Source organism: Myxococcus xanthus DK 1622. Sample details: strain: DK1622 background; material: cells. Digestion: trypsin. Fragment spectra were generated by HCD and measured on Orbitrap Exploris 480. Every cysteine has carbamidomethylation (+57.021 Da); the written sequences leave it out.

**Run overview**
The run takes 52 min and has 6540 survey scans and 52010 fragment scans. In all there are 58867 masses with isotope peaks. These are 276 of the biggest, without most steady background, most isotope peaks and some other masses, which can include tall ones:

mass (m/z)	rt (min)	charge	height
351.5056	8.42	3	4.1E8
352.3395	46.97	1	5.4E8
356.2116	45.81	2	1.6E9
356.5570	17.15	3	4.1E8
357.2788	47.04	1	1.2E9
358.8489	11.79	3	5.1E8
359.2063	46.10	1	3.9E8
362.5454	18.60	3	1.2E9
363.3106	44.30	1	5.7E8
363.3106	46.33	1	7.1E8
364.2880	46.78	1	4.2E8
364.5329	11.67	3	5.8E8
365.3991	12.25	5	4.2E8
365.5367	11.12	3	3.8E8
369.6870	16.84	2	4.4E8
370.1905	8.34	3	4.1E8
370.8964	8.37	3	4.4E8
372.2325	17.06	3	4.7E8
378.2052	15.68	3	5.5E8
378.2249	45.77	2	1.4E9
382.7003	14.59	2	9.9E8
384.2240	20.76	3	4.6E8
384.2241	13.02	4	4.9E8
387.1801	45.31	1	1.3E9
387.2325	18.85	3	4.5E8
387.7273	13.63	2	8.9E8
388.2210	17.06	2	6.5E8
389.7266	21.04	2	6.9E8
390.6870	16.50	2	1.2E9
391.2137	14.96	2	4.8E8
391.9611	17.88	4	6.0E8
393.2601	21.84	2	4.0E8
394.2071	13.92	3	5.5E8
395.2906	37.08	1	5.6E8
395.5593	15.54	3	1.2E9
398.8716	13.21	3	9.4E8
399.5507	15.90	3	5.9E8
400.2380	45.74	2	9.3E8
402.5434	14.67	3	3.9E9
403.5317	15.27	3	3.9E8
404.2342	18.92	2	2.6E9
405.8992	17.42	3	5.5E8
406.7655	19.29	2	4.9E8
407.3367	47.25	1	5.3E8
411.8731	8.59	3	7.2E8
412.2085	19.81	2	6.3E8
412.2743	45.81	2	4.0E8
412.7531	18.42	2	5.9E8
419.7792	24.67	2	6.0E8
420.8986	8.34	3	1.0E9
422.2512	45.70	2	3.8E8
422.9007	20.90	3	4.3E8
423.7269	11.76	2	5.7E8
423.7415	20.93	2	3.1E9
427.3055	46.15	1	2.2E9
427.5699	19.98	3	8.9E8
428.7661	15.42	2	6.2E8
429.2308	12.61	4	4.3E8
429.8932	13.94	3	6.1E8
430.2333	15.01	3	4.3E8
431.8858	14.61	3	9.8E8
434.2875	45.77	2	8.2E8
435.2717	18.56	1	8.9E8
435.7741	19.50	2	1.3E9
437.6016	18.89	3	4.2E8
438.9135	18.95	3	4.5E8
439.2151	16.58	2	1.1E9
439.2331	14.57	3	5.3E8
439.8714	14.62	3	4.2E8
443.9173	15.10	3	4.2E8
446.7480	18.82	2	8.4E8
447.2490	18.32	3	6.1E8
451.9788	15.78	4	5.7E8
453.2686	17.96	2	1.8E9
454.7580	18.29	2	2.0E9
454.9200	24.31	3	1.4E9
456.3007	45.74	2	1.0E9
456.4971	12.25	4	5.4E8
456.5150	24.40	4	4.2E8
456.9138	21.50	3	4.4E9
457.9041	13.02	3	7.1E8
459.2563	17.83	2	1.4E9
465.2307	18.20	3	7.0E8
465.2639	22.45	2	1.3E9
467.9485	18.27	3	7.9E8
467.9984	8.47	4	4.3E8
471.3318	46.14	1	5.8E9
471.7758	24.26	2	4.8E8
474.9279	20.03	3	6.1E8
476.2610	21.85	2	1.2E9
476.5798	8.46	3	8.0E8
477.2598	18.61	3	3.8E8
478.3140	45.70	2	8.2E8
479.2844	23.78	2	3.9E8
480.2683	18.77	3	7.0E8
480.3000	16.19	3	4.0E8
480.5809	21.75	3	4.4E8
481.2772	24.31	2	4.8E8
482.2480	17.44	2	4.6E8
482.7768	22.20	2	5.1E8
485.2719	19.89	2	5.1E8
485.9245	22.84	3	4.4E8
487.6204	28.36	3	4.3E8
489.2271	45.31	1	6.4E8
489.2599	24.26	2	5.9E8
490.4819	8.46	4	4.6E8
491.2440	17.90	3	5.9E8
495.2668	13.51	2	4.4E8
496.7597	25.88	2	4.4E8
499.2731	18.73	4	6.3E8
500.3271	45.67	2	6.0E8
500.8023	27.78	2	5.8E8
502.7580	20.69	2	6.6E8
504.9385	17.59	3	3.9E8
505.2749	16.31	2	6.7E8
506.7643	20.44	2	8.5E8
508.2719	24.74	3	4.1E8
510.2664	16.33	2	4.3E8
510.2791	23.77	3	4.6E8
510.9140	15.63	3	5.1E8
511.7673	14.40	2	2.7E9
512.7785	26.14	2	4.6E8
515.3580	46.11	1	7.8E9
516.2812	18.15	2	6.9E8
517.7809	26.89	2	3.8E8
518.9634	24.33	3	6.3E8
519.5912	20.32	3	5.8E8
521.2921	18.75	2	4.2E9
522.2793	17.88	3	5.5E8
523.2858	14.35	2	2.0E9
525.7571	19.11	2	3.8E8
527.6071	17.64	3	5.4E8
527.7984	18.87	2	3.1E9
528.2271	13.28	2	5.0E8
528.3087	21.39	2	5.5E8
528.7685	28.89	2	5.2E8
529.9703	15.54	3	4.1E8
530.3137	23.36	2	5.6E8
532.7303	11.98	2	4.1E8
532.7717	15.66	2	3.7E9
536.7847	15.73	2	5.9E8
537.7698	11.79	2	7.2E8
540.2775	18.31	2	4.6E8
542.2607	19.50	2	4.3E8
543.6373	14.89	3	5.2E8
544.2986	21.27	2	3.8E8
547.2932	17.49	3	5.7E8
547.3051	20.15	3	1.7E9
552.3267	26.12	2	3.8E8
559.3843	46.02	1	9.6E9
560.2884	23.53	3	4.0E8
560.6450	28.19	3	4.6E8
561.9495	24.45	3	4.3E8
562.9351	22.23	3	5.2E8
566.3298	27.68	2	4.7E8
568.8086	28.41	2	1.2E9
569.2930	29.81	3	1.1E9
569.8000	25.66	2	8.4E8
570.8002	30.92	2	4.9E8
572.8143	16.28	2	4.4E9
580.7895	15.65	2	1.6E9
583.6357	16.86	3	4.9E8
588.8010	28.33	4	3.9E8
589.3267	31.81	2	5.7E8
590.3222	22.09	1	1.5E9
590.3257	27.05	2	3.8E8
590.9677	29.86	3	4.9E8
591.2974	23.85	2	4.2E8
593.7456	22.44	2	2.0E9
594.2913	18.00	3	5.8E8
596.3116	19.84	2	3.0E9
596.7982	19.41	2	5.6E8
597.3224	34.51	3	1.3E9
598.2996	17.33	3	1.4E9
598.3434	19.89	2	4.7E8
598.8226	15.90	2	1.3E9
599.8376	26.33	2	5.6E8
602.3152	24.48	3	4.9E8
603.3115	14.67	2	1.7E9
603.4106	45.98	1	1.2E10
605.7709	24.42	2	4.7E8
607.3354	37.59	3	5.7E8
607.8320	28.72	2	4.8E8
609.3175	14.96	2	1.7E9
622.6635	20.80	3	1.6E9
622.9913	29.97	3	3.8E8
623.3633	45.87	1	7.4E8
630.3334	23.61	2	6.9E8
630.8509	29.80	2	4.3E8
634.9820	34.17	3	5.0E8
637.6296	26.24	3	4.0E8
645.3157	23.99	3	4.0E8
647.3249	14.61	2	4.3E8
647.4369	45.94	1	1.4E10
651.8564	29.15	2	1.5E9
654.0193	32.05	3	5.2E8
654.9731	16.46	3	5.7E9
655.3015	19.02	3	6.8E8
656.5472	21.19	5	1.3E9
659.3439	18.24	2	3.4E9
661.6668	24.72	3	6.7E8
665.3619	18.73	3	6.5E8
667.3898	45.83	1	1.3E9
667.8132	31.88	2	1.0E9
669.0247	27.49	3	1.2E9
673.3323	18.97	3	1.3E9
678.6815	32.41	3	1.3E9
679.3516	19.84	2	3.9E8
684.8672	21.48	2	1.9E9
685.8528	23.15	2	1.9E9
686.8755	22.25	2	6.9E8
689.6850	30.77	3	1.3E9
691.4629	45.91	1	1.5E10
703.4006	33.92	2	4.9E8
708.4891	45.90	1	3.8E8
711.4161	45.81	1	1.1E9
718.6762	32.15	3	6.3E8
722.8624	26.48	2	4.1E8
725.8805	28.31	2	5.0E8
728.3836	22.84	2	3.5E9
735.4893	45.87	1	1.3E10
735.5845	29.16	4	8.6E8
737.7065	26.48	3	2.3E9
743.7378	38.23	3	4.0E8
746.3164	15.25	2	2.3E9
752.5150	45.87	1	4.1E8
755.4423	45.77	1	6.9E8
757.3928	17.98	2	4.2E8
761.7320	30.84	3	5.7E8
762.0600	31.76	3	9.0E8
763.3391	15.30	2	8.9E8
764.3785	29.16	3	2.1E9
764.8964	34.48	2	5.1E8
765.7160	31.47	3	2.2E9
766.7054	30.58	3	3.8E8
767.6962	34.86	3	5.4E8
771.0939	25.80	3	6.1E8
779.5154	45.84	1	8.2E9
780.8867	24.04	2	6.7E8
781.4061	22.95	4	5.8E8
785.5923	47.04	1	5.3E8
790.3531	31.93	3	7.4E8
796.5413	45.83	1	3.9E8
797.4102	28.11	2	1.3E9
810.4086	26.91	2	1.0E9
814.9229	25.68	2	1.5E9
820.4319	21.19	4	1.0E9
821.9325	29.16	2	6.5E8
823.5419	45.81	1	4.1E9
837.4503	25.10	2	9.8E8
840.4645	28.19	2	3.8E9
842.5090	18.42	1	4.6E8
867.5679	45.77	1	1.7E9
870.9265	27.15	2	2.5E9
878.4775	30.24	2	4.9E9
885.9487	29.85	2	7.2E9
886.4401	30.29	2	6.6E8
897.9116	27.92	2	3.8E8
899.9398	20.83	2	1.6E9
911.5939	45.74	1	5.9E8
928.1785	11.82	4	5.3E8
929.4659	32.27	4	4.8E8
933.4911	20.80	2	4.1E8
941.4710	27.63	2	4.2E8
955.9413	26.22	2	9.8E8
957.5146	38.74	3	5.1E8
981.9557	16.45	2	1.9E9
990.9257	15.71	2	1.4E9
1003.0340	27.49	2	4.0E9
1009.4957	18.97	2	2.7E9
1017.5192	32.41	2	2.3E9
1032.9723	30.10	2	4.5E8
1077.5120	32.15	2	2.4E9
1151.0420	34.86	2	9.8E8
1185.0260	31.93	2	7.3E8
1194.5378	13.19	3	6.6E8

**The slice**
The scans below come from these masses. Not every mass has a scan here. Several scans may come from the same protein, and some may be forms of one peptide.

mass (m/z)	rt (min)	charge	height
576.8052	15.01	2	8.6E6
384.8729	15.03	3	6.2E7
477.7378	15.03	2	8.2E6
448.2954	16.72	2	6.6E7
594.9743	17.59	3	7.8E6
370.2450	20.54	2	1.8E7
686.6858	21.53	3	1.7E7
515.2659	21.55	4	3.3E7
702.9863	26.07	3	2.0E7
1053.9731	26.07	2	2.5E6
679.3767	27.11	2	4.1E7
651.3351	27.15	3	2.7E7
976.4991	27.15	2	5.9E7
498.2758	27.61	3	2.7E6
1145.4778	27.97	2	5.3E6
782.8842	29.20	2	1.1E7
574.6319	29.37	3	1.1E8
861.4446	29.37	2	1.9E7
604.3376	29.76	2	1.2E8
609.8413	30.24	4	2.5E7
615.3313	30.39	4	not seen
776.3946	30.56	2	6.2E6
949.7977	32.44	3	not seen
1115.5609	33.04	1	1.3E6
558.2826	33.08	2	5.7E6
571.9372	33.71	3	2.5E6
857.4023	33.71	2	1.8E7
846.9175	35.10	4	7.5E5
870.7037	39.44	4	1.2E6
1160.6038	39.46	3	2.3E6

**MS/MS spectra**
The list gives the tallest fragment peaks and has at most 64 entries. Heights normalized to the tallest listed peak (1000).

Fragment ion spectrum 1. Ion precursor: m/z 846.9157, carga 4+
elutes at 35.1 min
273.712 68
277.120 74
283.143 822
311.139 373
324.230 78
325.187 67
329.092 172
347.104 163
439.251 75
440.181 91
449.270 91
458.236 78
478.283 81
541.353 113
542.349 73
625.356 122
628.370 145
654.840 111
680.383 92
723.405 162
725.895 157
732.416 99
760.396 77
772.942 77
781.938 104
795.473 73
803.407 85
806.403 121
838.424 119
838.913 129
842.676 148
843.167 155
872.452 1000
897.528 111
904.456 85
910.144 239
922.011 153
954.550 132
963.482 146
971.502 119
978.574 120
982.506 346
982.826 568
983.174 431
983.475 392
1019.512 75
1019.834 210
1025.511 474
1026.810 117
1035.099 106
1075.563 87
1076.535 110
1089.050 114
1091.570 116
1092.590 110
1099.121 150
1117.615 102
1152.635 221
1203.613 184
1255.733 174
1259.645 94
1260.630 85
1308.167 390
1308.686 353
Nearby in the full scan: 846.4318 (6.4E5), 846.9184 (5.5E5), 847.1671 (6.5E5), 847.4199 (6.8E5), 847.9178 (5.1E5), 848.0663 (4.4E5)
What each peak is: y5 = 541.353; y8 +PMK = 897.528; y8^2 = 449.270; y9 +G = 954.550; y10 +Y = 1117.615; y20^2 = 1089.050; y23^2 +IEV = 1259.645; y24^2 +P = 1308.167; y24^3 = 872.452; y25^3 +L = 910.144; y26^3 +C = 963.482; y27^3 +G = 982.506; y28^3 +E = 1025.511; b2 +YF = 311.139; b3 +E = 440.181; a2 = 283.143; parent-NH3^4 = 842.676; internal FE = 277.120; internal LPI = 324.230; internal EGC-H2O = 329.092; internal EGC = 347.104
Plausible peptides:
- YFEGCLPIEVMAERGDDTLAYGPMKPVGLR (0.90)
Protein: Methylenetetrahydrofolate--tRNA-(uracil-5-)-methyltransferase TrmFO (trmFO, Q9S449)

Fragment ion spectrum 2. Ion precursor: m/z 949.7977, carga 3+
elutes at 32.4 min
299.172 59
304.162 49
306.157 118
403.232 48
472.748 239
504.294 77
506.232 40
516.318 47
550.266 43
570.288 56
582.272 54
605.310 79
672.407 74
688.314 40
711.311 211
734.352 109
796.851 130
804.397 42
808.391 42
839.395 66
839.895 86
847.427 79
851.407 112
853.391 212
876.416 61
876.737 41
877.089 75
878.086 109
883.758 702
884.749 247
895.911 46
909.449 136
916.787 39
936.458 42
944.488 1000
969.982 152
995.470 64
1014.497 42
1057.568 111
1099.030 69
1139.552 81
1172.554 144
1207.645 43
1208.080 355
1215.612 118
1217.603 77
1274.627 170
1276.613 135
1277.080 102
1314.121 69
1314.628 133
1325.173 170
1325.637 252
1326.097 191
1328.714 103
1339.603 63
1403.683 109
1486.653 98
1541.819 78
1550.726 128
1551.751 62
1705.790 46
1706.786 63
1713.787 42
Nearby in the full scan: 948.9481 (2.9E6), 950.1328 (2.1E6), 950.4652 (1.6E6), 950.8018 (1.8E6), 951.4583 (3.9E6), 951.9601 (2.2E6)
What each peak is: y2 +ER = 304.162; y4 +MA = 506.232; y5 +V = 605.310; y6 +E = 734.352; y7 +I = 847.427; y8 +P = 944.488; y8^2 = 472.748; y9 +L = 1057.568; y10 +C = 1217.603; y11 +G = 1274.627; y12 +E = 1403.683; y13 +F = 1550.726; y14 +Y = 1713.787; y16^2 +PK = 969.982; y18^2 +EE = 1099.030; y19^2 +F = 1172.554; y20^2 +A = 1208.080; y21^2 +H = 1276.613; y21^3 = 851.407; y22^3 +P = 883.758; b5 = 504.294; b8 +FEE = 909.449; b15^2 = 895.911; internal PHA = 306.157; internal PHAFE = 582.272; internal PHAFEE = 711.311
Plausible peptides:
- VVPHAFEEPKYFEGCLPIEVMAER (0.99)
Protein: Methylenetetrahydrofolate--tRNA-(uracil-5-)-methyltransferase TrmFO (trmFO, Q9S449)
Likely interfering peptide: EVQGGVLDDEALGVIEVR, 2+, precursor 949.50. Ions: y3 = 403.232; y4 = 516.318; b6 = 570.288; y6 = 672.407; y12 = 1328.714; y15 = 1541.819

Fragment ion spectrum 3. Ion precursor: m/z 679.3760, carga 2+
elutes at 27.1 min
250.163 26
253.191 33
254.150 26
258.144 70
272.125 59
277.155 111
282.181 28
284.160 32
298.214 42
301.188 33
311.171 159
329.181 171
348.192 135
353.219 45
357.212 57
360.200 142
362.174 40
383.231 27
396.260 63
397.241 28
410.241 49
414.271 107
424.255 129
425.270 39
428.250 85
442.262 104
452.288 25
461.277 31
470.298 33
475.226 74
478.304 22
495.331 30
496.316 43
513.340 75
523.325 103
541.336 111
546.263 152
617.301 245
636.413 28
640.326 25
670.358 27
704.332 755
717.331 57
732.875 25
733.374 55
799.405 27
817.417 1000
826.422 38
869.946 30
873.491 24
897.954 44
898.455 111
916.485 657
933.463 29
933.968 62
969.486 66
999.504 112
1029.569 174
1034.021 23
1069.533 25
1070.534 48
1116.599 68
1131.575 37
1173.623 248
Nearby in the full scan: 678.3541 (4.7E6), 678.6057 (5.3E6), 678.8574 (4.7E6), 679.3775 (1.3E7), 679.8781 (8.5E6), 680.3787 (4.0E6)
What each peak is: y3 +ANR = 360.200; y4 +D = 475.226; y5 +A = 546.263; y6 +A = 617.301; y7 +S = 704.332; y8 +L = 817.417; y9 +V = 916.485; y10 +L = 1029.569; y11 +S = 1116.599; y12 +G = 1173.623; b4 = 329.181; b5 +L = 442.262; b6 +V = 541.336; y8-H2O = 799.405; b4-H2O = 311.171; b5-H2O = 424.255; b6-H2O = 523.325; b7-H2O = 636.413; a4 = 301.188; a5 = 414.271; a6 = 513.340; internal LGS = 258.144; internal GSLV = 357.212
Plausible peptides:
- ALGSLVLSAADANR (0.99)
Protein: Methylenetetrahydrofolate--tRNA-(uracil-5-)-methyltransferase TrmFO (trmFO, Q9S449)
Likely interfering peptide: LYALLAEAAGSSVSVAHAPGKPGEQMR, 4+, precursor 678.35. Ions: b2 = 277.155; b3 = 348.192; b4 = 461.277; y6 = 717.331; y9 = 999.504

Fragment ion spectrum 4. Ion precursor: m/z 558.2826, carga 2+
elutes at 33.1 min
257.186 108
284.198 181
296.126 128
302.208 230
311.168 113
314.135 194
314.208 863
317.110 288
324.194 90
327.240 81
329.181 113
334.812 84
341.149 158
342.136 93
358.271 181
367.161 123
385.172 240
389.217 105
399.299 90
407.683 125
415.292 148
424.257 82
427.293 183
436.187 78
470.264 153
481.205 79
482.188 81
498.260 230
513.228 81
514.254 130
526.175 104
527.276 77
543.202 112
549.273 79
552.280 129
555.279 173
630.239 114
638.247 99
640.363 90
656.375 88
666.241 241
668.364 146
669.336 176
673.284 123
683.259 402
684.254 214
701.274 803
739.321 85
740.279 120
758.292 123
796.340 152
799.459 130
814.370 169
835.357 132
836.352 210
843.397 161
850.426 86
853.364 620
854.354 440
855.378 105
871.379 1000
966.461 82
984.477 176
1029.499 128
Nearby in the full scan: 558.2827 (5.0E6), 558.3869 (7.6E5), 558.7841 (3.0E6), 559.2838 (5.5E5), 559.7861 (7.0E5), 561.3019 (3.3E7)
What each peak is: y3 +GLL = 302.208; y4 +I = 415.292; y8 = 799.459; b3 +SDN = 317.110; b5 +PE = 543.202; b6 +S = 630.239; b7 +A = 701.274; b8 +I = 814.370; b9 +G = 871.379; b10 +L = 984.477; y3-H2O = 284.198; b5-NH3 = 526.175; b7-H2O = 683.259; b7-NH3 = 684.254; b8-H2O = 796.340; b9-H2O = 853.364; b9-NH3 = 854.354; b10-H2O = 966.461; a7 = 673.284; parent-H2O^2 = 549.273; internal PES-H2O = 296.126; internal PES = 314.135; internal SAIG = 329.181; internal NPE = 341.149; internal PESA = 385.172; internal PESAI = 498.260; internal PESAIG = 555.279
Plausible peptides:
- SDNPESAIGLL (0.99)
Protein: Methylenetetrahydrofolate--tRNA-(uracil-5-)-methyltransferase TrmFO (trmFO, Q9S449)

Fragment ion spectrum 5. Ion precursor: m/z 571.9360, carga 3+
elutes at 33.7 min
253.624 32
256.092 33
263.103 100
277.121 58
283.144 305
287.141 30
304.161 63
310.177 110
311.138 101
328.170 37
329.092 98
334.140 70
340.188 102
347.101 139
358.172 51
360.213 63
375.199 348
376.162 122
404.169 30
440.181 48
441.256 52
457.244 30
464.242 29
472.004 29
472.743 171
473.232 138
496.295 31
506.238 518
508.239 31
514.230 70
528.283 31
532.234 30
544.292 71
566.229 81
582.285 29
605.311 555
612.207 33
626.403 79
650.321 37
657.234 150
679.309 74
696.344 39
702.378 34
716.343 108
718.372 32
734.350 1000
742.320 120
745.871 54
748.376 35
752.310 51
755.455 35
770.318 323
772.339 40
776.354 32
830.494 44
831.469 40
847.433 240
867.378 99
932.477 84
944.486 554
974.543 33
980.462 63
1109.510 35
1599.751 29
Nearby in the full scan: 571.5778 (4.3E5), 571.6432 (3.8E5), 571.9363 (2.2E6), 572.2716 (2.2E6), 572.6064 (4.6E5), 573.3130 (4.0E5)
Compared with scan 2, this peptide measures about 1133.59 Da lighter. The peaks in common include scan 2's y2, y4, y5, y6, y7, y8 and y8^2.
What each peak is: y2 +ER = 304.161; y3 +A = 375.199; y4 +M = 506.238; y4^2 = 253.624; y5 +V = 605.311; y6 +E = 734.350; y7 +I = 847.433; y8 +P = 944.486; y8^2 = 472.743; b2 +YF = 311.138; b3 +E = 440.181; b5 +GC = 657.234; b6 +L = 770.318; b7 +P = 867.378; b8 +I = 980.462; b9 +E = 1109.510; y3-NH3 = 358.172; y6-H2O = 716.343; b6-H2O = 752.310; a2 = 283.144; a6 = 742.320; internal FE = 277.121; internal EGC-H2O = 329.092; internal FEG = 334.140; internal PIE = 340.188; internal EGC = 347.101
Plausible peptides:
- YFEGCLPIEVMAER (0.99)
Protein: Methylenetetrahydrofolate--tRNA-(uracil-5-)-methyltransferase TrmFO (trmFO, Q9S449)

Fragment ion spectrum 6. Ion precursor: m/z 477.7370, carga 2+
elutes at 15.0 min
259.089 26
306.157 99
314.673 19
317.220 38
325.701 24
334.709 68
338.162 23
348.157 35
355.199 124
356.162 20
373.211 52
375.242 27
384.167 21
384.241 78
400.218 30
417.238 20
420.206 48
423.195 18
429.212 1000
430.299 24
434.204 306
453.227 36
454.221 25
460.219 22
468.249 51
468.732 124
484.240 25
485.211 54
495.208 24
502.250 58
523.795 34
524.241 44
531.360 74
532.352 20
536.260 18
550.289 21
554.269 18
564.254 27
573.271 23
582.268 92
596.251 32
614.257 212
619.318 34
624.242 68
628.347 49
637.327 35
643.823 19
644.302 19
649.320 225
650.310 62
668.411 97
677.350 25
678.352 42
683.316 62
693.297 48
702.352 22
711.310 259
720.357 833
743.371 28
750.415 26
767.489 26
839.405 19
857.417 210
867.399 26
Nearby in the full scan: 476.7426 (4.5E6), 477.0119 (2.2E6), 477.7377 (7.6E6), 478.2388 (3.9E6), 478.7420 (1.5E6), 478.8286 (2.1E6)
What each peak is: y3 +EPK = 373.211; y4 +E = 502.250; y5 +F = 649.320; y6 +A = 720.357; y7 +H = 857.417; y7^2 = 429.212; b3 +PHA = 306.157; b4 +F = 453.227; b5 +E = 582.268; b6 +E = 711.310; b6^2 = 356.162; y3-H2O = 355.199; y4-H2O = 484.240; y6-H2O = 702.352; y7-H2O = 839.405; y7-H2O^2 = 420.206; b5-H2O = 564.254; b6-H2O = 693.297; a5 = 554.269; a6 = 683.316; parent-H2O^2 = 468.732; internal AFE = 348.157
Plausible peptides:
- PHAFEEPK (0.99)
Protein: Methylenetetrahydrofolate--tRNA-(uracil-5-)-methyltransferase TrmFO (trmFO, Q9S449)

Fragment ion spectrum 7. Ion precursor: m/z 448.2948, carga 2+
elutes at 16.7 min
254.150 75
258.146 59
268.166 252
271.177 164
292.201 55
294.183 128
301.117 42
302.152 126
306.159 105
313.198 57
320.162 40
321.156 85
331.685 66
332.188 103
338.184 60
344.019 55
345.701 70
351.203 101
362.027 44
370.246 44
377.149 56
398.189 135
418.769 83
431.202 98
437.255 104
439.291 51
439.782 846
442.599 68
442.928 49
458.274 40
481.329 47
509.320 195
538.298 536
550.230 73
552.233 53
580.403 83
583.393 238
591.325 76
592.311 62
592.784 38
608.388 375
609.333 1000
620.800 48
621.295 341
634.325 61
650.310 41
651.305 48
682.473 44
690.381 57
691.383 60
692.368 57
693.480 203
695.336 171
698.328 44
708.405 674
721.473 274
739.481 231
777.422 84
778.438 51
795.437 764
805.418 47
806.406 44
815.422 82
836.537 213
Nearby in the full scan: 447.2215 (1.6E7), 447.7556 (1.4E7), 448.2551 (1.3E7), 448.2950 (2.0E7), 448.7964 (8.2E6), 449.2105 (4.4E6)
What each peak is: y5 = 583.393; y5^2 = 292.201; y7 +GV = 739.481; y7^2 = 370.246; b3 +RGV = 313.198; b5 +PV = 509.320; b6 +V = 608.388; b7 +L = 721.473; y2-NH3 = 271.177; a5 = 481.329; a7 = 693.480; parent-H2O^2 = 439.291; parent-NH3^2 = 439.782; internal GVP = 254.150
Plausible peptides:
- RGVPVVLR (0.99)
Protein: Methylenetetrahydrofolate--tRNA-(uracil-5-)-methyltransferase TrmFO (trmFO, Q9S449)
Likely interfering peptide: VSVATVYR, 2+, precursor 447.76. Ions: y2 = 338.184; y3 = 437.255; y4 = 538.298; y5 = 609.333; y6 = 708.405; y7 = 795.437

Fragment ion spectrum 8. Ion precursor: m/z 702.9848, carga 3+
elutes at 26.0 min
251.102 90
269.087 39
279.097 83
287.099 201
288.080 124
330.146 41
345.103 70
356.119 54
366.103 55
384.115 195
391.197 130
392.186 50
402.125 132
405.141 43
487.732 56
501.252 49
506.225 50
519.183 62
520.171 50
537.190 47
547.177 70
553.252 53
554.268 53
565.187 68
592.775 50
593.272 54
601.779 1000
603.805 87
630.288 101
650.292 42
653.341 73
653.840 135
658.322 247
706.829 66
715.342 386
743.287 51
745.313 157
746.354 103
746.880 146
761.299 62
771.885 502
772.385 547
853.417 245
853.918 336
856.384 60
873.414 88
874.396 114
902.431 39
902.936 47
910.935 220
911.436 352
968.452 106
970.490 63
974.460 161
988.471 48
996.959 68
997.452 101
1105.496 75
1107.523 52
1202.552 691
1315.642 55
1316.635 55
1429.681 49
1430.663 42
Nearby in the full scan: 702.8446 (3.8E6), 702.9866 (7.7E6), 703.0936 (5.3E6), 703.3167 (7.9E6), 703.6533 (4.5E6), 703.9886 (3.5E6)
What each peak is: y3 +YYR = 501.252; y4 +E = 630.288; y5 +D = 745.313; y6 +K = 873.414; y7 +T = 974.460; y7^2 = 487.732; y8 +M = 1105.496; y8^2 = 553.252; y9 +P = 1202.552; y9^2 = 601.779; y10 +L = 1315.642; y10^2 = 658.322; y11 +N = 1429.681; y11^2 = 715.342; y12^2 +L = 771.885; y13^2 +Y = 853.417; y14^2 +D = 910.935; y15^2 +D = 968.452; y16^2 +G = 996.959; b4 = 287.099; b5 +D = 402.125; b6 +Y = 565.187; y6-NH3 = 856.384; y9-H2O^2 = 592.775; y9-NH3^2 = 593.272; y11-NH3^2 = 706.829; b4-H2O = 269.087; b5-H2O = 384.115; b6-H2O = 547.177; a6 = 537.190; internal DY-CO = 251.102; internal DY = 279.097; internal PMT = 330.146; internal GGDD = 345.103; internal YLN = 391.197; internal DYLN = 506.225; y12^2+i = 772.385; y13^2+i = 853.918; y14^2+i = 911.436; y16^2+i = 997.452; y10+i = 1316.635
Plausible peptides:
- GGGDDYLNLPMTKDEYYR (0.99)
Protein: Methylenetetrahydrofolate--tRNA-(uracil-5-)-methyltransferase TrmFO (trmFO, Q9S449)

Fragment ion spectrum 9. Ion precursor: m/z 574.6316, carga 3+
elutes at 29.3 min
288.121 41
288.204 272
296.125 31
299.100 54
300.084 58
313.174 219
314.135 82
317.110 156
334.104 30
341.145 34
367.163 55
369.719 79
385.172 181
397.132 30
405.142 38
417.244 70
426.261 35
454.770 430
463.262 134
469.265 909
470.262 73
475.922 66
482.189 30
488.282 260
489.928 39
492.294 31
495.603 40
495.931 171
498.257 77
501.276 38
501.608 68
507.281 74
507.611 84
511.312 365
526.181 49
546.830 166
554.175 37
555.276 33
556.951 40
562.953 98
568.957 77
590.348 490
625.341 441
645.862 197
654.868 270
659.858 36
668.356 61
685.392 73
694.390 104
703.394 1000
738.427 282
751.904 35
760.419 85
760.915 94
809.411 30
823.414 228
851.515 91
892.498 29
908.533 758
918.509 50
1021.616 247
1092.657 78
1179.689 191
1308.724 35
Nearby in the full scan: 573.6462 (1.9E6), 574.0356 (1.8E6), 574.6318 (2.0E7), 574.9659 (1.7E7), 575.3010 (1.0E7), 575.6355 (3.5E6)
Against scan 4, this peptide measures about 606.32 Da heavier. Recurring here: that scan's b3. Shifted by that mass: that scan's y3 to 908.533 (y8 here), y4 to 1021.616 (y9 here).
What each peak is: y2 +LR = 288.204; y3 +E = 417.244; y4 +A = 488.282; y5 +H = 625.341; y5^2 = 313.174; y6 +L = 738.427; y6^2 = 369.719; y7 +L = 851.515; y7^2 = 426.261; y8 +G = 908.533; y8^2 = 454.770; y9 +I = 1021.616; y9^2 = 511.312; y10 +A = 1092.657; y10^2 = 546.830; y11 +S = 1179.689; y11^2 = 590.348; y12 +E = 1308.724; y12^2 = 654.868; y13^2 +P = 703.394; y13^3 = 469.265; y14^2 +N = 760.419; y14^3 = 507.281; b3 +SDN = 317.110; y12-H2O^2 = 645.862; y13-H2O^2 = 694.390; y14-NH3^2 = 751.904; y15-NH3^2 = 809.411; b3-H2O = 299.100; b3-NH3 = 300.084; b4-NH3 = 397.132; b5-NH3 = 526.181; parent-NH3^3 = 568.957; internal ESA = 288.121; internal PES-H2O = 296.125; internal PES = 314.135; internal NPE = 341.145; internal PESA = 385.172; internal PESAI = 498.257; internal PESAIG = 555.276; y14^3+i = 507.611; y14^2+i = 760.915
Plausible peptides:
- SDNPESAIGLLHAELR (0.99)
Protein: Methylenetetrahydrofolate--tRNA-(uracil-5-)-methyltransferase TrmFO (trmFO, Q9S449)

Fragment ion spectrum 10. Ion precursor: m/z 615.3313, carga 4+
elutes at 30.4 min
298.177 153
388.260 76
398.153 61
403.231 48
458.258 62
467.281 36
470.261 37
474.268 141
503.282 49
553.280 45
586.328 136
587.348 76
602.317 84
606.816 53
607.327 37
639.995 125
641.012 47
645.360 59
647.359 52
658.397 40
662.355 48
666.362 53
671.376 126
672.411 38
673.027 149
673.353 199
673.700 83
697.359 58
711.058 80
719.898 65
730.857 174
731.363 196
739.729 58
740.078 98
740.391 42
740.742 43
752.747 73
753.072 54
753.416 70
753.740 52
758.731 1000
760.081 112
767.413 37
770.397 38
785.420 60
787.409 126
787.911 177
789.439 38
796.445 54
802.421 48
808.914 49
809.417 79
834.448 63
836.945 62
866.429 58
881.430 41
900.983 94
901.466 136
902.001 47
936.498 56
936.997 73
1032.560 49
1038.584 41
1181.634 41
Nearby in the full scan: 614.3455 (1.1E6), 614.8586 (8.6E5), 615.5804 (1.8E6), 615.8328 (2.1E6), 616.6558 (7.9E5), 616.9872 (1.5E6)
What each peak is: y3 +VER = 403.231; y4 +A = 474.268; y5 +L = 587.348; y6 +A = 658.397; y9 +AGD = 901.466; y14^2 = 719.898; y19^3 = 639.995; y20^3 +V = 673.027; y22^3 +SL = 739.729; y23^3 +G = 758.731; b20^2 = 936.498; b18-H2O^2 = 834.448; b20^2+i = 936.997
Plausible peptides:
- ALGSLVLSAADANRVPAGDALAVER with a sodium ion in place of a proton (+21.982 Da) (unlocalised) (0.40)
- other (0.60)
Protein: Methylenetetrahydrofolate--tRNA-(uracil-5-)-methyltransferase TrmFO (trmFO, Q9S449), if the peptide is right

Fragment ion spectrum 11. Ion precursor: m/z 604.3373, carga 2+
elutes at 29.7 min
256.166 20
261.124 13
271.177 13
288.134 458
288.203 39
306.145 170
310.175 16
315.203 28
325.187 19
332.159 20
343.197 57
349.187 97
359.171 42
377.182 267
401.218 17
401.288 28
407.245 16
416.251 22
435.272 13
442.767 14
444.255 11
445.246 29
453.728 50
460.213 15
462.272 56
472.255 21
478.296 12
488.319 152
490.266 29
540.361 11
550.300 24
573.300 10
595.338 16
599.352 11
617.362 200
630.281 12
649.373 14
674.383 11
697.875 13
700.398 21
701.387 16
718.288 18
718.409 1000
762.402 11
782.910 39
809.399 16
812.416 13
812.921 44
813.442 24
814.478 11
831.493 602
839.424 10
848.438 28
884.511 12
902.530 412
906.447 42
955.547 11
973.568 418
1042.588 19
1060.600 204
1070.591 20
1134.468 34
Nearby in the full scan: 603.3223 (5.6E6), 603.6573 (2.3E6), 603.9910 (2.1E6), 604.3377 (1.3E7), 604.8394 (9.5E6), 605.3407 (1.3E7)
What each peak is: y2 +LR = 288.203; y3 +L = 401.288; y4 +S = 488.319; y5 +E = 617.362; y6 +T = 718.409; y7 +I = 831.493; y7^2 = 416.251; y8 +A = 902.530; y9 +A = 973.568; y10 +S = 1060.600; b3 +FSA = 306.145; b4 +A = 377.182; b5 +I = 490.266; y2-NH3 = 271.177; y5-H2O = 599.352; y6-H2O = 700.398; y6-NH3 = 701.387; y7-H2O^2 = 407.245; y8-H2O^2 = 442.767; y10-H2O = 1042.588; b3-H2O = 288.134; b4-H2O = 359.171; b5-H2O = 472.255; b6-H2O = 573.300; a4 = 349.187; a5 = 462.272; parent-H2O^2 = 595.338; internal AAI = 256.166; internal SAAI = 343.197
Plausible peptides:
- FSAAITESLLR (0.99)
Protein: Methylenetetrahydrofolate--tRNA-(uracil-5-)-methyltransferase TrmFO (trmFO, Q9S449)

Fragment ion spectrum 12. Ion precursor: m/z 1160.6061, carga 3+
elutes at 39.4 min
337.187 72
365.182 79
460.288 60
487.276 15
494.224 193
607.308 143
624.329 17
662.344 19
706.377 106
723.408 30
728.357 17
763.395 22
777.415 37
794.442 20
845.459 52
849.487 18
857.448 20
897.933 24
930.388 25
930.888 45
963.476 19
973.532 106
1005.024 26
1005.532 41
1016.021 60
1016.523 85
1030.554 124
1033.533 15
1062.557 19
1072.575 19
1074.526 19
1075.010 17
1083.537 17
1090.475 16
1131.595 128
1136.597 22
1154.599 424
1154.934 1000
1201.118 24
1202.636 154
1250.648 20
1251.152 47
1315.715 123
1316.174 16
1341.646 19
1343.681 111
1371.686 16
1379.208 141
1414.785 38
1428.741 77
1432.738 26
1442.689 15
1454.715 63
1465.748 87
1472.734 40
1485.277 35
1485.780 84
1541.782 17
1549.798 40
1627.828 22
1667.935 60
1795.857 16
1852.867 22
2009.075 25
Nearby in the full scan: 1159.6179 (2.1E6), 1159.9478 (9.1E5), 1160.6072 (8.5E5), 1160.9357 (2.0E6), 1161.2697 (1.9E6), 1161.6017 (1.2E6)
What each peak is: y4 = 460.288; y6 +SD = 662.344; y7 +T = 763.395; y9 +PL = 973.532; y9^2 = 487.276; y10 +G = 1030.554; y11 +T = 1131.595; y12 +A = 1202.636; y13 +I = 1315.715; y14 +V = 1414.785; y17 +GPV = 1667.935; y20^2 +PE[Cation:Na]D = 1016.021; y21^2 +L = 1072.575; y22^2 +Q = 1136.597; y23^2 +E = 1201.118; y24^2 +V = 1250.648; y26^2 +GE = 1343.681; y27^2 +A = 1379.208; y28^2 +V = 1428.741; y29^2 +L = 1485.277; y30^2 +E = 1549.798; y32^2 +GV = 1627.828; b6 = 624.329; b7 +V = 723.408; b8 +A = 794.442; b4-NH3 = 365.182; b5-NH3 = 494.224; b6-NH3 = 607.308; b7-NH3 = 706.377; b8-NH3 = 777.415; b10-NH3 = 963.476; b11-NH3 = 1062.557; b14-NH3 = 1432.738; b17-NH3 = 1795.857; b18-NH3 = 1852.867; parent-H2O^3 = 1154.599; parent-NH3^3 = 1154.934; y20^2+i = 1016.523; y24^2+i = 1251.152; y29^2+i = 1485.780
Plausible peptides:
- QPGVELVAGEVEQLPEDGPVVIATGPLTSDALTR + a sodium ion in place of a proton (+21.982 Da) (site open) (0.90)
Protein: Methylenetetrahydrofolate--tRNA-(uracil-5-)-methyltransferase TrmFO (trmFO, Q9S449)

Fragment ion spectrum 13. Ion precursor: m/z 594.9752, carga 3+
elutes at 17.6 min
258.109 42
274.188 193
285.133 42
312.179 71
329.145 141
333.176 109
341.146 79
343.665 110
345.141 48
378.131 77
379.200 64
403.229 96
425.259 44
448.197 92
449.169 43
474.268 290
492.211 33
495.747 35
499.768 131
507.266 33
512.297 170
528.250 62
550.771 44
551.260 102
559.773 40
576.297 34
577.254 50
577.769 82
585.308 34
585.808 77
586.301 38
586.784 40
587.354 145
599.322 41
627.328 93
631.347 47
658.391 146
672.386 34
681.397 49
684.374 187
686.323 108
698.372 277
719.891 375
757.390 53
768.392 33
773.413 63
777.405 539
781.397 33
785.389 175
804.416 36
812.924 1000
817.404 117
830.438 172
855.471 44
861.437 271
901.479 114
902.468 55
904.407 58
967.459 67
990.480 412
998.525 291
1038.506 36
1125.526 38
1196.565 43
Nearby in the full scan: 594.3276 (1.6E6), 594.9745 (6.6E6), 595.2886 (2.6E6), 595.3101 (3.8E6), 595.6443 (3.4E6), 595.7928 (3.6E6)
What each peak is: y3 +VER = 403.229; y4 +A = 474.268; y5 +L = 587.354; y6 +A = 658.391; y7 +D = 773.413; y8 +G = 830.438; y9 +A = 901.479; y10 +P = 998.525; y10^2 = 499.768; y13^2 +NRV = 684.374; y14^2 +A = 719.891; y15^2 +D = 777.405; y16^2 +A = 812.924; b4 = 345.141; b7 +ANR = 686.323; b7^2 = 343.665; b8 +V = 785.389; b12 = 1125.526; b13 +A = 1196.565; y16-NH3^2 = 804.416; a8 = 757.390; internal AAD = 258.109; internal AADA = 329.145; internal PAGD = 341.146
Plausible peptides:
- SAADANRVPAGDALAVER (0.99)
Protein: Methylenetetrahydrofolate--tRNA-(uracil-5-)-methyltransferase TrmFO (trmFO, Q9S449)

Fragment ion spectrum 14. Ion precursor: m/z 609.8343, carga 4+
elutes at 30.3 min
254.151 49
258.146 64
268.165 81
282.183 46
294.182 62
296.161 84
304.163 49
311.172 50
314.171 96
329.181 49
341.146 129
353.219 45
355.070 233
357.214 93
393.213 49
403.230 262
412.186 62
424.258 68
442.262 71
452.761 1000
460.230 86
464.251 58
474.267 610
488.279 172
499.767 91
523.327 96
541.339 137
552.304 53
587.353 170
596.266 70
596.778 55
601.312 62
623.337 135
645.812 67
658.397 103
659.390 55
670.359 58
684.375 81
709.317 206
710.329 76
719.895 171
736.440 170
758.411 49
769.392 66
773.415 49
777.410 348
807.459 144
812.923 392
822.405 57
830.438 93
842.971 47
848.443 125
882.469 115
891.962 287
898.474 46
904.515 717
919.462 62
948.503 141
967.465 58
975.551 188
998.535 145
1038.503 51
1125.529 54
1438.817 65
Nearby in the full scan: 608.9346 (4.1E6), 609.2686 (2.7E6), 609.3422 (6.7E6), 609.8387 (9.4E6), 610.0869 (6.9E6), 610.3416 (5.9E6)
Against scan 13, the neutral mass is about 653.40 Da heavier. The peaks in common include that scan's y5, y6, y7, y8, y10^2, y13^2, y15^2 and y16^2. Shifted by that mass: that scan's b8 to 1438.817 (b15 here).
What each peak is: y2 +ER = 304.163; y3 +V = 403.230; y4 +A = 474.267; y5 +L = 587.353; y5^2 = 294.182; y6 +A = 658.397; y7 +D = 773.415; y8 +G = 830.438; y10^2 +PA = 499.767; y13^2 +NRV = 684.375; y15^2 +DA = 777.410; y16^2 +A = 812.923; y17^2 +A = 848.443; y18^2 +S = 891.962; y19^2 +L = 948.503; b4 = 329.181; b5 +L = 442.262; b6 +V = 541.339; b15 = 1438.817; b15^2 = 719.895; b4-H2O = 311.172; b5-H2O = 424.258; b6-H2O = 523.327; internal LGS = 258.146; internal VPA = 268.165; internal PAGD = 341.146; internal GSLV = 357.214; internal PAGDA = 412.186
Plausible peptides:
- ALGSLVLSAADANRVPAGDALAVER (0.99)
Protein: Methylenetetrahydrofolate--tRNA-(uracil-5-)-methyltransferase TrmFO (trmFO, Q9S449)
Likely interfering peptide: ELAPALAEYIK, 2+, precursor 609.34. Ions: b3 = 314.171; y4 = 552.304; y5 = 623.337; y7 = 807.459; y8 = 904.515; y9 = 975.551

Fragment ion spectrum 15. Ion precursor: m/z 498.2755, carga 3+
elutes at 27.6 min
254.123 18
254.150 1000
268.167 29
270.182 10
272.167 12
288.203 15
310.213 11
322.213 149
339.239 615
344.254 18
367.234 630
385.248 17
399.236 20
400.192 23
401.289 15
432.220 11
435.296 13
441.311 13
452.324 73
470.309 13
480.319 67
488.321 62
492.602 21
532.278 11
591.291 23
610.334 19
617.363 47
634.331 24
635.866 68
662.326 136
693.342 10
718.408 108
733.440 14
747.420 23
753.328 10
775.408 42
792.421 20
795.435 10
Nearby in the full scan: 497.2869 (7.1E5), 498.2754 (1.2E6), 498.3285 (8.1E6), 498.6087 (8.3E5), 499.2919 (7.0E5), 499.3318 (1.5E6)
Against scan 11, the neutral mass is about 285.14 Da heavier. Recurring here: scan 11's y2, y3, y4, y5 and y6. Shifted by that mass: that scan's b3 to 591.291 (b5 here), b4 to 662.326 (b6 here), b5 to 775.408 (b7 here).
What each peak is: y2 +LR = 288.203; y3 +L = 401.289; y4 +S = 488.321; y5 +E = 617.363; y6 +T = 718.408; b5 = 591.291; b6 +A = 662.326; b7 +I = 775.408; y4-H2O = 470.309; a6 = 634.331; a7 = 747.420; parent-NH3^3 = 492.602
Plausible peptides:
- ERFSAAITESLLR (0.90)
Protein: Methylenetetrahydrofolate--tRNA-(uracil-5-)-methyltransferase TrmFO (trmFO, Q9S449)

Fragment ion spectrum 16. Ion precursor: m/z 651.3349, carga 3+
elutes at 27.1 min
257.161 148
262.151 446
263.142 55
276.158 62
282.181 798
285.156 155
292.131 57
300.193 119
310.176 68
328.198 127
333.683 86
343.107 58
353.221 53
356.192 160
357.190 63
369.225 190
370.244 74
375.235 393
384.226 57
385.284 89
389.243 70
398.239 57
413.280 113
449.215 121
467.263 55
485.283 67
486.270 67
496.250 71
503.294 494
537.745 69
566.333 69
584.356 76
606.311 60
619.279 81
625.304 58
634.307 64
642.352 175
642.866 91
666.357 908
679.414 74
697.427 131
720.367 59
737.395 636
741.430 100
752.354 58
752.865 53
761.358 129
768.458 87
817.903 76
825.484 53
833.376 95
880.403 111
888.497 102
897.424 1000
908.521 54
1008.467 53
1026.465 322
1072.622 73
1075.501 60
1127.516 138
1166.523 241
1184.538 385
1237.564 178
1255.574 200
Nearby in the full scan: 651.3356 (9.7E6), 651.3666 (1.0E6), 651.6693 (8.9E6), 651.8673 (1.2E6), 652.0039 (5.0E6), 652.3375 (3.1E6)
What each peak is: y2 +SR = 262.151; y3 +L = 375.235; y4 +Q = 503.294; y5 +Y = 666.357; y5^2 = 333.683; y6 +A = 737.395; y7 +C = 897.424; y7^2 = 449.215; y8 +E = 1026.465; y9 +T = 1127.516; y10 +G = 1184.538; y11 +A = 1255.574; b3 +VTV = 300.193; b4 +I = 413.280; b8 = 697.427; b9 +A = 768.458; b10 +G = 825.484; y4-H2O = 485.283; y4-NH3 = 486.270; y6-NH3 = 720.367; y7-NH3 = 880.403; y8-H2O = 1008.467; y10-H2O = 1166.523; y11-H2O = 1237.564; y15-H2O^2 = 761.358; y16-H2O^2 = 817.903; b3-H2O = 282.181; b7-H2O = 566.333; b8-H2O = 679.414; b11-H2O = 908.521; a4 = 385.284; internal IGGG = 285.156; internal YQ = 292.131
Plausible peptides:
- VTVIGGGLAGTECAYQLSR (0.99)
Protein: Methylenetetrahydrofolate--tRNA-(uracil-5-)-methyltransferase TrmFO (trmFO, Q9S449)

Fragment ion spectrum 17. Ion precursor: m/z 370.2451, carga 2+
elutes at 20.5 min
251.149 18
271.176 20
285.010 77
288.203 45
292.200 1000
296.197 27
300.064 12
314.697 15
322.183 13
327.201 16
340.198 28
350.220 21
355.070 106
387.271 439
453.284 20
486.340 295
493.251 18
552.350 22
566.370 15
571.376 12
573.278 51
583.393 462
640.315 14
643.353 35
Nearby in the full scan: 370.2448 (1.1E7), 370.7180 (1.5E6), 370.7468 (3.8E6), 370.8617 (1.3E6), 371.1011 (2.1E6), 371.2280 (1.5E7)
What each peak is: y2 +LR = 288.203; y3 +V = 387.271; y4 +V = 486.340; y5 +P = 583.393; y5^2 = 292.200; y2-NH3 = 271.176; y5-NH3 = 566.370; internal VPV = 296.197
Plausible peptides:
- GVPVVLR (0.90)
Protein: Methylenetetrahydrofolate--tRNA-(uracil-5-)-methyltransferase TrmFO (trmFO, Q9S449)

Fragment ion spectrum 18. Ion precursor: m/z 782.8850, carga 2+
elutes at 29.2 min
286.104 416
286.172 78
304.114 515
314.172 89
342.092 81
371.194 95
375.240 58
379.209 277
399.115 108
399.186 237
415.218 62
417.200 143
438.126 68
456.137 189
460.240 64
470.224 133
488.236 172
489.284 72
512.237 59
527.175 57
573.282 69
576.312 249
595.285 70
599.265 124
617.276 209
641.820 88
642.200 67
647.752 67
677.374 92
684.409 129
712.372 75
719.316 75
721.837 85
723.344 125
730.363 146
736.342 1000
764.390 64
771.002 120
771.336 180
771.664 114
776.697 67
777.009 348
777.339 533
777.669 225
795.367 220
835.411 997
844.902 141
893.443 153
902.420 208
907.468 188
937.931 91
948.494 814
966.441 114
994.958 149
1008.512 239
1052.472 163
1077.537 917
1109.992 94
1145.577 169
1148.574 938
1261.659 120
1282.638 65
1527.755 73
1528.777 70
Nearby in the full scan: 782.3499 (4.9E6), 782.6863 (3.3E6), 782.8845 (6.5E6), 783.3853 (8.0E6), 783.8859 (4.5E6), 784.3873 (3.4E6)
What each peak is: y3 +SLR = 375.240; y4 +N = 489.284; y5 +S = 576.312; y6 +C = 736.342; y7 +V = 835.411; y8 +L = 948.494; y9 +E = 1077.537; y10 +A = 1148.574; y11 +L = 1261.659; b3 +SDT = 304.114; b4 +L = 417.200; b5 +A = 488.236; b6 +E = 617.276; b7 +L = 730.363; y6-NH3 = 719.316; b3-H2O = 286.104; b4-H2O = 399.186; b5-H2O = 470.224; b6-H2O = 599.265; a5 = 460.240; internal LAE = 314.172; internal TLAE = 415.218
Plausible peptides:
- SDTLAELVCSNSLR (0.99)
Protein: Methylenetetrahydrofolate--tRNA-(uracil-5-)-methyltransferase TrmFO (trmFO, Q9S449)

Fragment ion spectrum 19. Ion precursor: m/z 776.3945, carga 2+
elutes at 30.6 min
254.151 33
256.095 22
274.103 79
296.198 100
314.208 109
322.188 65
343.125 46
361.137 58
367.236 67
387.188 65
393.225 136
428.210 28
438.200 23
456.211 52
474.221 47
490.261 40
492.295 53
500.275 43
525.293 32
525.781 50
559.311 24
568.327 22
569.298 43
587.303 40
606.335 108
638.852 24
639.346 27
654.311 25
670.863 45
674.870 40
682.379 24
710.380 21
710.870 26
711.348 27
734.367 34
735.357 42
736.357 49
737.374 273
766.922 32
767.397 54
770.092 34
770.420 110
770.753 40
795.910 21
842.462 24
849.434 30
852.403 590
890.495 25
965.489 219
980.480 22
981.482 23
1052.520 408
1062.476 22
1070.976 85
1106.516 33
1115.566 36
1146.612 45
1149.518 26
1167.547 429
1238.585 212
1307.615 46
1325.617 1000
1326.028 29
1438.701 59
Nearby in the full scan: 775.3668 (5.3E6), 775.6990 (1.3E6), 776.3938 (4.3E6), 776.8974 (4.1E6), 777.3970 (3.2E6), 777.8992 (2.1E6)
What each peak is: y2 +FR = 322.188; y3 +A = 393.225; y4 +V = 492.295; y5 +N = 606.335; y6 +M = 737.374; y7 +D = 852.403; y8 +I = 965.489; y9 +S = 1052.520; y10 +D = 1167.547; y11 +A = 1238.585; y12 +S = 1325.617; y13 +L = 1438.701; b3 +ILS = 314.208; b5 +AD = 500.275; b6 +S = 587.303; y12-H2O = 1307.615; y12-H2O^2 = 654.311; b3-H2O = 296.198; b4-H2O = 367.236; b6-H2O = 569.298; b7-H2O = 682.379; a6 = 559.311; parent-H2O^2 = 767.397; internal SAD-H2O = 256.095; internal SAD = 274.103; internal SADS = 361.137; internal LSAD = 387.188
Plausible peptides:
- ILSADSIDMNVAFR (0.99)
Protein: Methylenetetrahydrofolate--tRNA-(uracil-5-)-methyltransferase TrmFO (trmFO, Q9S449)

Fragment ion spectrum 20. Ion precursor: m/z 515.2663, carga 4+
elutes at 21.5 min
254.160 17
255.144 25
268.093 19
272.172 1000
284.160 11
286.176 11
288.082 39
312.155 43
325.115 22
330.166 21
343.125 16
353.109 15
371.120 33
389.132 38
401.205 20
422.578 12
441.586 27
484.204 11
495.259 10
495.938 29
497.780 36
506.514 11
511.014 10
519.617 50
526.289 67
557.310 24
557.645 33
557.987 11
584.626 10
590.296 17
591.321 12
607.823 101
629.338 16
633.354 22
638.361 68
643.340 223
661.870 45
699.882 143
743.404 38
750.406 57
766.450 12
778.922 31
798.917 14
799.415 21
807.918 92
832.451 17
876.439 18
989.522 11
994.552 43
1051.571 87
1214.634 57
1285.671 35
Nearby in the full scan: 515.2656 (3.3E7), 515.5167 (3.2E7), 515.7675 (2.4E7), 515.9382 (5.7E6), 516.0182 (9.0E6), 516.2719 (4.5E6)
What each peak is: y2 +PR = 272.172; y11^2 = 633.354; y11^3 = 422.578; y12^2 +G = 661.870; y12^3 = 441.586; y13^2 +Y = 743.404; y13^3 = 495.938; y14^2 +A = 778.922; y14^3 = 519.617; y15^3 +L = 557.310; y17^3 +DT = 629.338; b3 +GDD = 288.082; b4 +T = 389.132; y2-H2O = 254.160; y2-NH3 = 255.144; b4-H2O = 371.120; b5-H2O = 484.204; parent-NH3^4 = 511.014; internal TLA = 286.176; internal DTL-H2O = 312.155; internal DTL = 330.166; internal DTLA = 401.205; internal PVGLRD = 638.361; y15^3+i = 557.645
Plausible peptides:
- GDDTLAYGPMKPVGLRDPR (0.90)
Protein: Methylenetetrahydrofolate--tRNA-(uracil-5-)-methyltransferase TrmFO (trmFO, Q9S449)

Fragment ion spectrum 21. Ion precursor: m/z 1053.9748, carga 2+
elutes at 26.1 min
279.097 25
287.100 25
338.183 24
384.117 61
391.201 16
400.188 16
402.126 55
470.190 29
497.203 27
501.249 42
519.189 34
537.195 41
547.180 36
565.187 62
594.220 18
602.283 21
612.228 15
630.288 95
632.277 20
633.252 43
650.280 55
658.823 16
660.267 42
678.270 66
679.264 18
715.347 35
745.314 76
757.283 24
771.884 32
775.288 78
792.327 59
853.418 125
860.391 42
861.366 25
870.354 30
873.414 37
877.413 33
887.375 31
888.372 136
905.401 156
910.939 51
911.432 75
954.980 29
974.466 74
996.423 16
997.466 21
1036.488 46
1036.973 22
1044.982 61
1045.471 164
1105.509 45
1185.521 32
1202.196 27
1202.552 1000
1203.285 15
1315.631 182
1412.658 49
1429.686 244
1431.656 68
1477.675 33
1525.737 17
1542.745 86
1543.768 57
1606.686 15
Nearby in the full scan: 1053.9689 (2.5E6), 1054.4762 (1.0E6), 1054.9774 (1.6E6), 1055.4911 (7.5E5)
The same neutral mass as scan 8, at another charge and at about the same time. Recurring here: that scan's y8, y9, y10, y11, y11^2, y12^2, y13^2 and y14^2.
What each peak is: y2 +YR = 338.183; y3 +Y = 501.249; y4 +E = 630.288; y5 +D = 745.314; y6 +K = 873.414; y7 +T = 974.466; y8 +M = 1105.509; y9 +P = 1202.552; y10 +L = 1315.631; y11 +N = 1429.686; y11^2 = 715.347; y12 +L = 1542.745; y12^2 = 771.884; y13^2 +Y = 853.418; y14^2 +D = 910.939; b4 = 287.100; b5 +D = 402.126; b6 +Y = 565.187; b7 +L = 678.270; b8 +N = 792.327; b9 +L = 905.401; b14 = 1477.675; b15 +E = 1606.686; y9-NH3 = 1185.521; y11-NH3 = 1412.658; y12-NH3 = 1525.737; b5-H2O = 384.117; b6-H2O = 547.180; b7-H2O = 660.267; b8-NH3 = 775.288; b9-H2O = 887.375; b9-NH3 = 888.372; a6 = 537.195; a7 = 650.280; a9 = 877.413; parent-H2O^2 = 1044.982; parent-NH3^2 = 1045.471; internal DY = 279.097; internal YLN = 391.201; y14^2+i = 911.432
Plausible peptides:
- GGGDDYLNLPMTKDEYYR (0.99)
Protein: Methylenetetrahydrofolate--tRNA-(uracil-5-)-methyltransferase TrmFO (trmFO, Q9S449)

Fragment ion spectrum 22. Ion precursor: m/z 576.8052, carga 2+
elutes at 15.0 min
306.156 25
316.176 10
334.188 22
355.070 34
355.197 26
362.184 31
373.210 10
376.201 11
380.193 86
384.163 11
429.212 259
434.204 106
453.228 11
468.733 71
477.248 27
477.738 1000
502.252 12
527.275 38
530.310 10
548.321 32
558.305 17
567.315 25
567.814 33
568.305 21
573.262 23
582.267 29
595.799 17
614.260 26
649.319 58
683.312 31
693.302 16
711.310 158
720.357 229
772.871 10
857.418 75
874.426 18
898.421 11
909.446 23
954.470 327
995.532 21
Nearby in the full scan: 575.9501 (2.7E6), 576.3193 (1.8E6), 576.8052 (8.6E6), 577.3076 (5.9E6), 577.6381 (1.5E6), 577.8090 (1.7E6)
Against scan 6, the neutral mass is about 198.14 Da heavier. The two peak together, so the shorter may have broken off the longer in the ion source. Recurring here: that scan's y3, y4, y5, y6, y7 and y7^2. Moved by the same mass: that scan's b6 to 909.446 (b8 here).
What each peak is: y3 +EPK = 373.210; y4 +E = 502.252; y5 +F = 649.319; y6 +A = 720.357; y7 +H = 857.418; y7^2 = 429.212; y8 +P = 954.470; y8^2 = 477.738; y9^2 +V = 527.275; b8 = 909.446; y3-H2O = 355.197; y8-H2O^2 = 468.733; internal PHA = 306.156; internal VPH = 334.188; internal PHAF = 453.228; internal PHAFE = 582.267; internal PHAFEE = 711.310
Plausible peptides:
- VVPHAFEEPK (0.99)
Protein: Methylenetetrahydrofolate--tRNA-(uracil-5-)-methyltransferase TrmFO (trmFO, Q9S449)

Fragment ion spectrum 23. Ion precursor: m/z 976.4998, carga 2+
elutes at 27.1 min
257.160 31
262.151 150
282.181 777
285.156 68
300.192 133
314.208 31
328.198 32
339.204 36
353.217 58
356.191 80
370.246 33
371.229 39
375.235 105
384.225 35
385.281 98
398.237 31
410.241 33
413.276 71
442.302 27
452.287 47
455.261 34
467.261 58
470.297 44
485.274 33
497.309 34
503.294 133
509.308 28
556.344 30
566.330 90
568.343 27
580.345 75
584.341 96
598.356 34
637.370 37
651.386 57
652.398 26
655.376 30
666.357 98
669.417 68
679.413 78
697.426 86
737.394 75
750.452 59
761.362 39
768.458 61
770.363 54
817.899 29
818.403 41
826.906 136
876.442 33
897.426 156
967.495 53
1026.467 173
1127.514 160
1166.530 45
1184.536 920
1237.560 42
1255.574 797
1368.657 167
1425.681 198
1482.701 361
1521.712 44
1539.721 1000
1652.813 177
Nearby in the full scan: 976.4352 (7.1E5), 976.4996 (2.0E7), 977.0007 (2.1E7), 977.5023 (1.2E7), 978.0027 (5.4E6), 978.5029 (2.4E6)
Same neutral mass as scan 16, in a different charge state and at about the same time. The peaks in common include scan 16's y4, y5, y6, y7, y8, y9, y10 and y11.
What each peak is: y2 +SR = 262.151; y3 +L = 375.235; y4 +Q = 503.294; y5 +Y = 666.357; y6 +A = 737.394; y7 +C = 897.426; y8 +E = 1026.467; y9 +T = 1127.514; y10 +G = 1184.536; y11 +A = 1255.574; y12 +L = 1368.657; y13 +G = 1425.681; y14 +G = 1482.701; y15 +G = 1539.721; y15^2 = 770.363; y16 +I = 1652.813; y16^2 = 826.906; y17^2 +V = 876.442; b3 +VTV = 300.192; b4 +I = 413.276; b5 +G = 470.297; b7 +GG = 584.341; b8 +L = 697.426; b9 +A = 768.458; y10-H2O = 1166.530; y11-H2O = 1237.560; y15-H2O = 1521.712; y15-H2O^2 = 761.362; y16-H2O^2 = 817.899; b3-H2O = 282.181; b5-H2O = 452.287; b6-H2O = 509.308; b7-H2O = 566.330; b8-H2O = 679.413; b9-H2O = 750.452; a4 = 385.281; a5 = 442.302; a7 = 556.344; parent-H2O^2 = 967.495; internal IGGG = 285.156; internal TVI = 314.208; internal TVIG = 371.229; y16-H2O^2+i = 818.403
Plausible peptides:
- VTVIGGGLAGTECAYQLSR (0.99)
Protein: Methylenetetrahydrofolate--tRNA-(uracil-5-)-methyltransferase TrmFO (trmFO, Q9S449)

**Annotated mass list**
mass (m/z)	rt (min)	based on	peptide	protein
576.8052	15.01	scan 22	VVPHAFEEPK	trmFO
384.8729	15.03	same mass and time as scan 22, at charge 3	VVPHAFEEPK	trmFO
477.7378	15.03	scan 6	PHAFEEPK	trmFO
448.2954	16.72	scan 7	RGVPVVLR	trmFO
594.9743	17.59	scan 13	SAADANRVPAGDALAVER	trmFO
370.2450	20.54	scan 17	GVPVVLR	trmFO
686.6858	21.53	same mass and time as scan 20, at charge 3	GDDTLAYGPMKPVGLRDPR	trmFO
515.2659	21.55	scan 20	GDDTLAYGPMKPVGLRDPR	trmFO
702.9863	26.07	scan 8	GGGDDYLNLPMTKDEYYR	trmFO
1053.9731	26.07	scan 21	GGGDDYLNLPMTKDEYYR	trmFO
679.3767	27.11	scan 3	ALGSLVLSAADANR	trmFO
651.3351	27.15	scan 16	VTVIGGGLAGTECAYQLSR	trmFO
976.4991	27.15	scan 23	VTVIGGGLAGTECAYQLSR	trmFO
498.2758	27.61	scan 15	ERFSAAITESLLR	trmFO
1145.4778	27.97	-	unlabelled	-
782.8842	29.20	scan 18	SDTLAELVCSNSLR	trmFO
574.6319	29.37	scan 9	SDNPESAIGLLHAELR	trmFO
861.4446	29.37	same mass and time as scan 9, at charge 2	SDNPESAIGLLHAELR	trmFO
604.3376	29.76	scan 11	FSAAITESLLR	trmFO
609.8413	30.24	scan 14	ALGSLVLSAADANRVPAGDALAVER	trmFO
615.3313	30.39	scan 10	ALGSLVLSAADANRVPAGDALAVER + a sodium ion in place of a proton (+21.982 Da) (site open) (only a guess)	trmFO, if the peptide is right
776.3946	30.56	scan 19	ILSADSIDMNVAFR	trmFO
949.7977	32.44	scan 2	VVPHAFEEPKYFEGCLPIEVMAER	trmFO
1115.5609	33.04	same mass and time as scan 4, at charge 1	SDNPESAIGLL	trmFO
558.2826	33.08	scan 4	SDNPESAIGLL	trmFO
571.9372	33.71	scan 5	YFEGCLPIEVMAER	trmFO
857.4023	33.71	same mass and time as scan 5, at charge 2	YFEGCLPIEVMAER	trmFO
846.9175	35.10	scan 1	YFEGCLPIEVMAERGDDTLAYGPMKPVGLR	trmFO
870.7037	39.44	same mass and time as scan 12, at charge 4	QPGVELVAGEVEQLPEDGPVVIATGPLTSDALTR, carrying a sodium ion in place of a proton (+21.982 Da) at an undetermined site	trmFO
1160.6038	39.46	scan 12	QPGVELVAGEVEQLPEDGPVVIATGPLTSDALTR, carrying a sodium ion in place of a proton (+21.982 Da) at an undetermined site	trmFO

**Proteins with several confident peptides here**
- Scans 1, 2, 3, 4, 5, 6, 7, 8, 9, 11, 12, 13, 14, 15, 16, 17, 18, 19, 20, 21, 22 and 23: 20 peptides of Methylenetetrahydrofolate--tRNA-(uracil-5-)-methyltransferase TrmFO (trmFO, Q9S449). These scans cover residues 8-34, 47-148, 167-180, 187-204 and 215-257 of its 457 residues. Scan 10 may belong here too.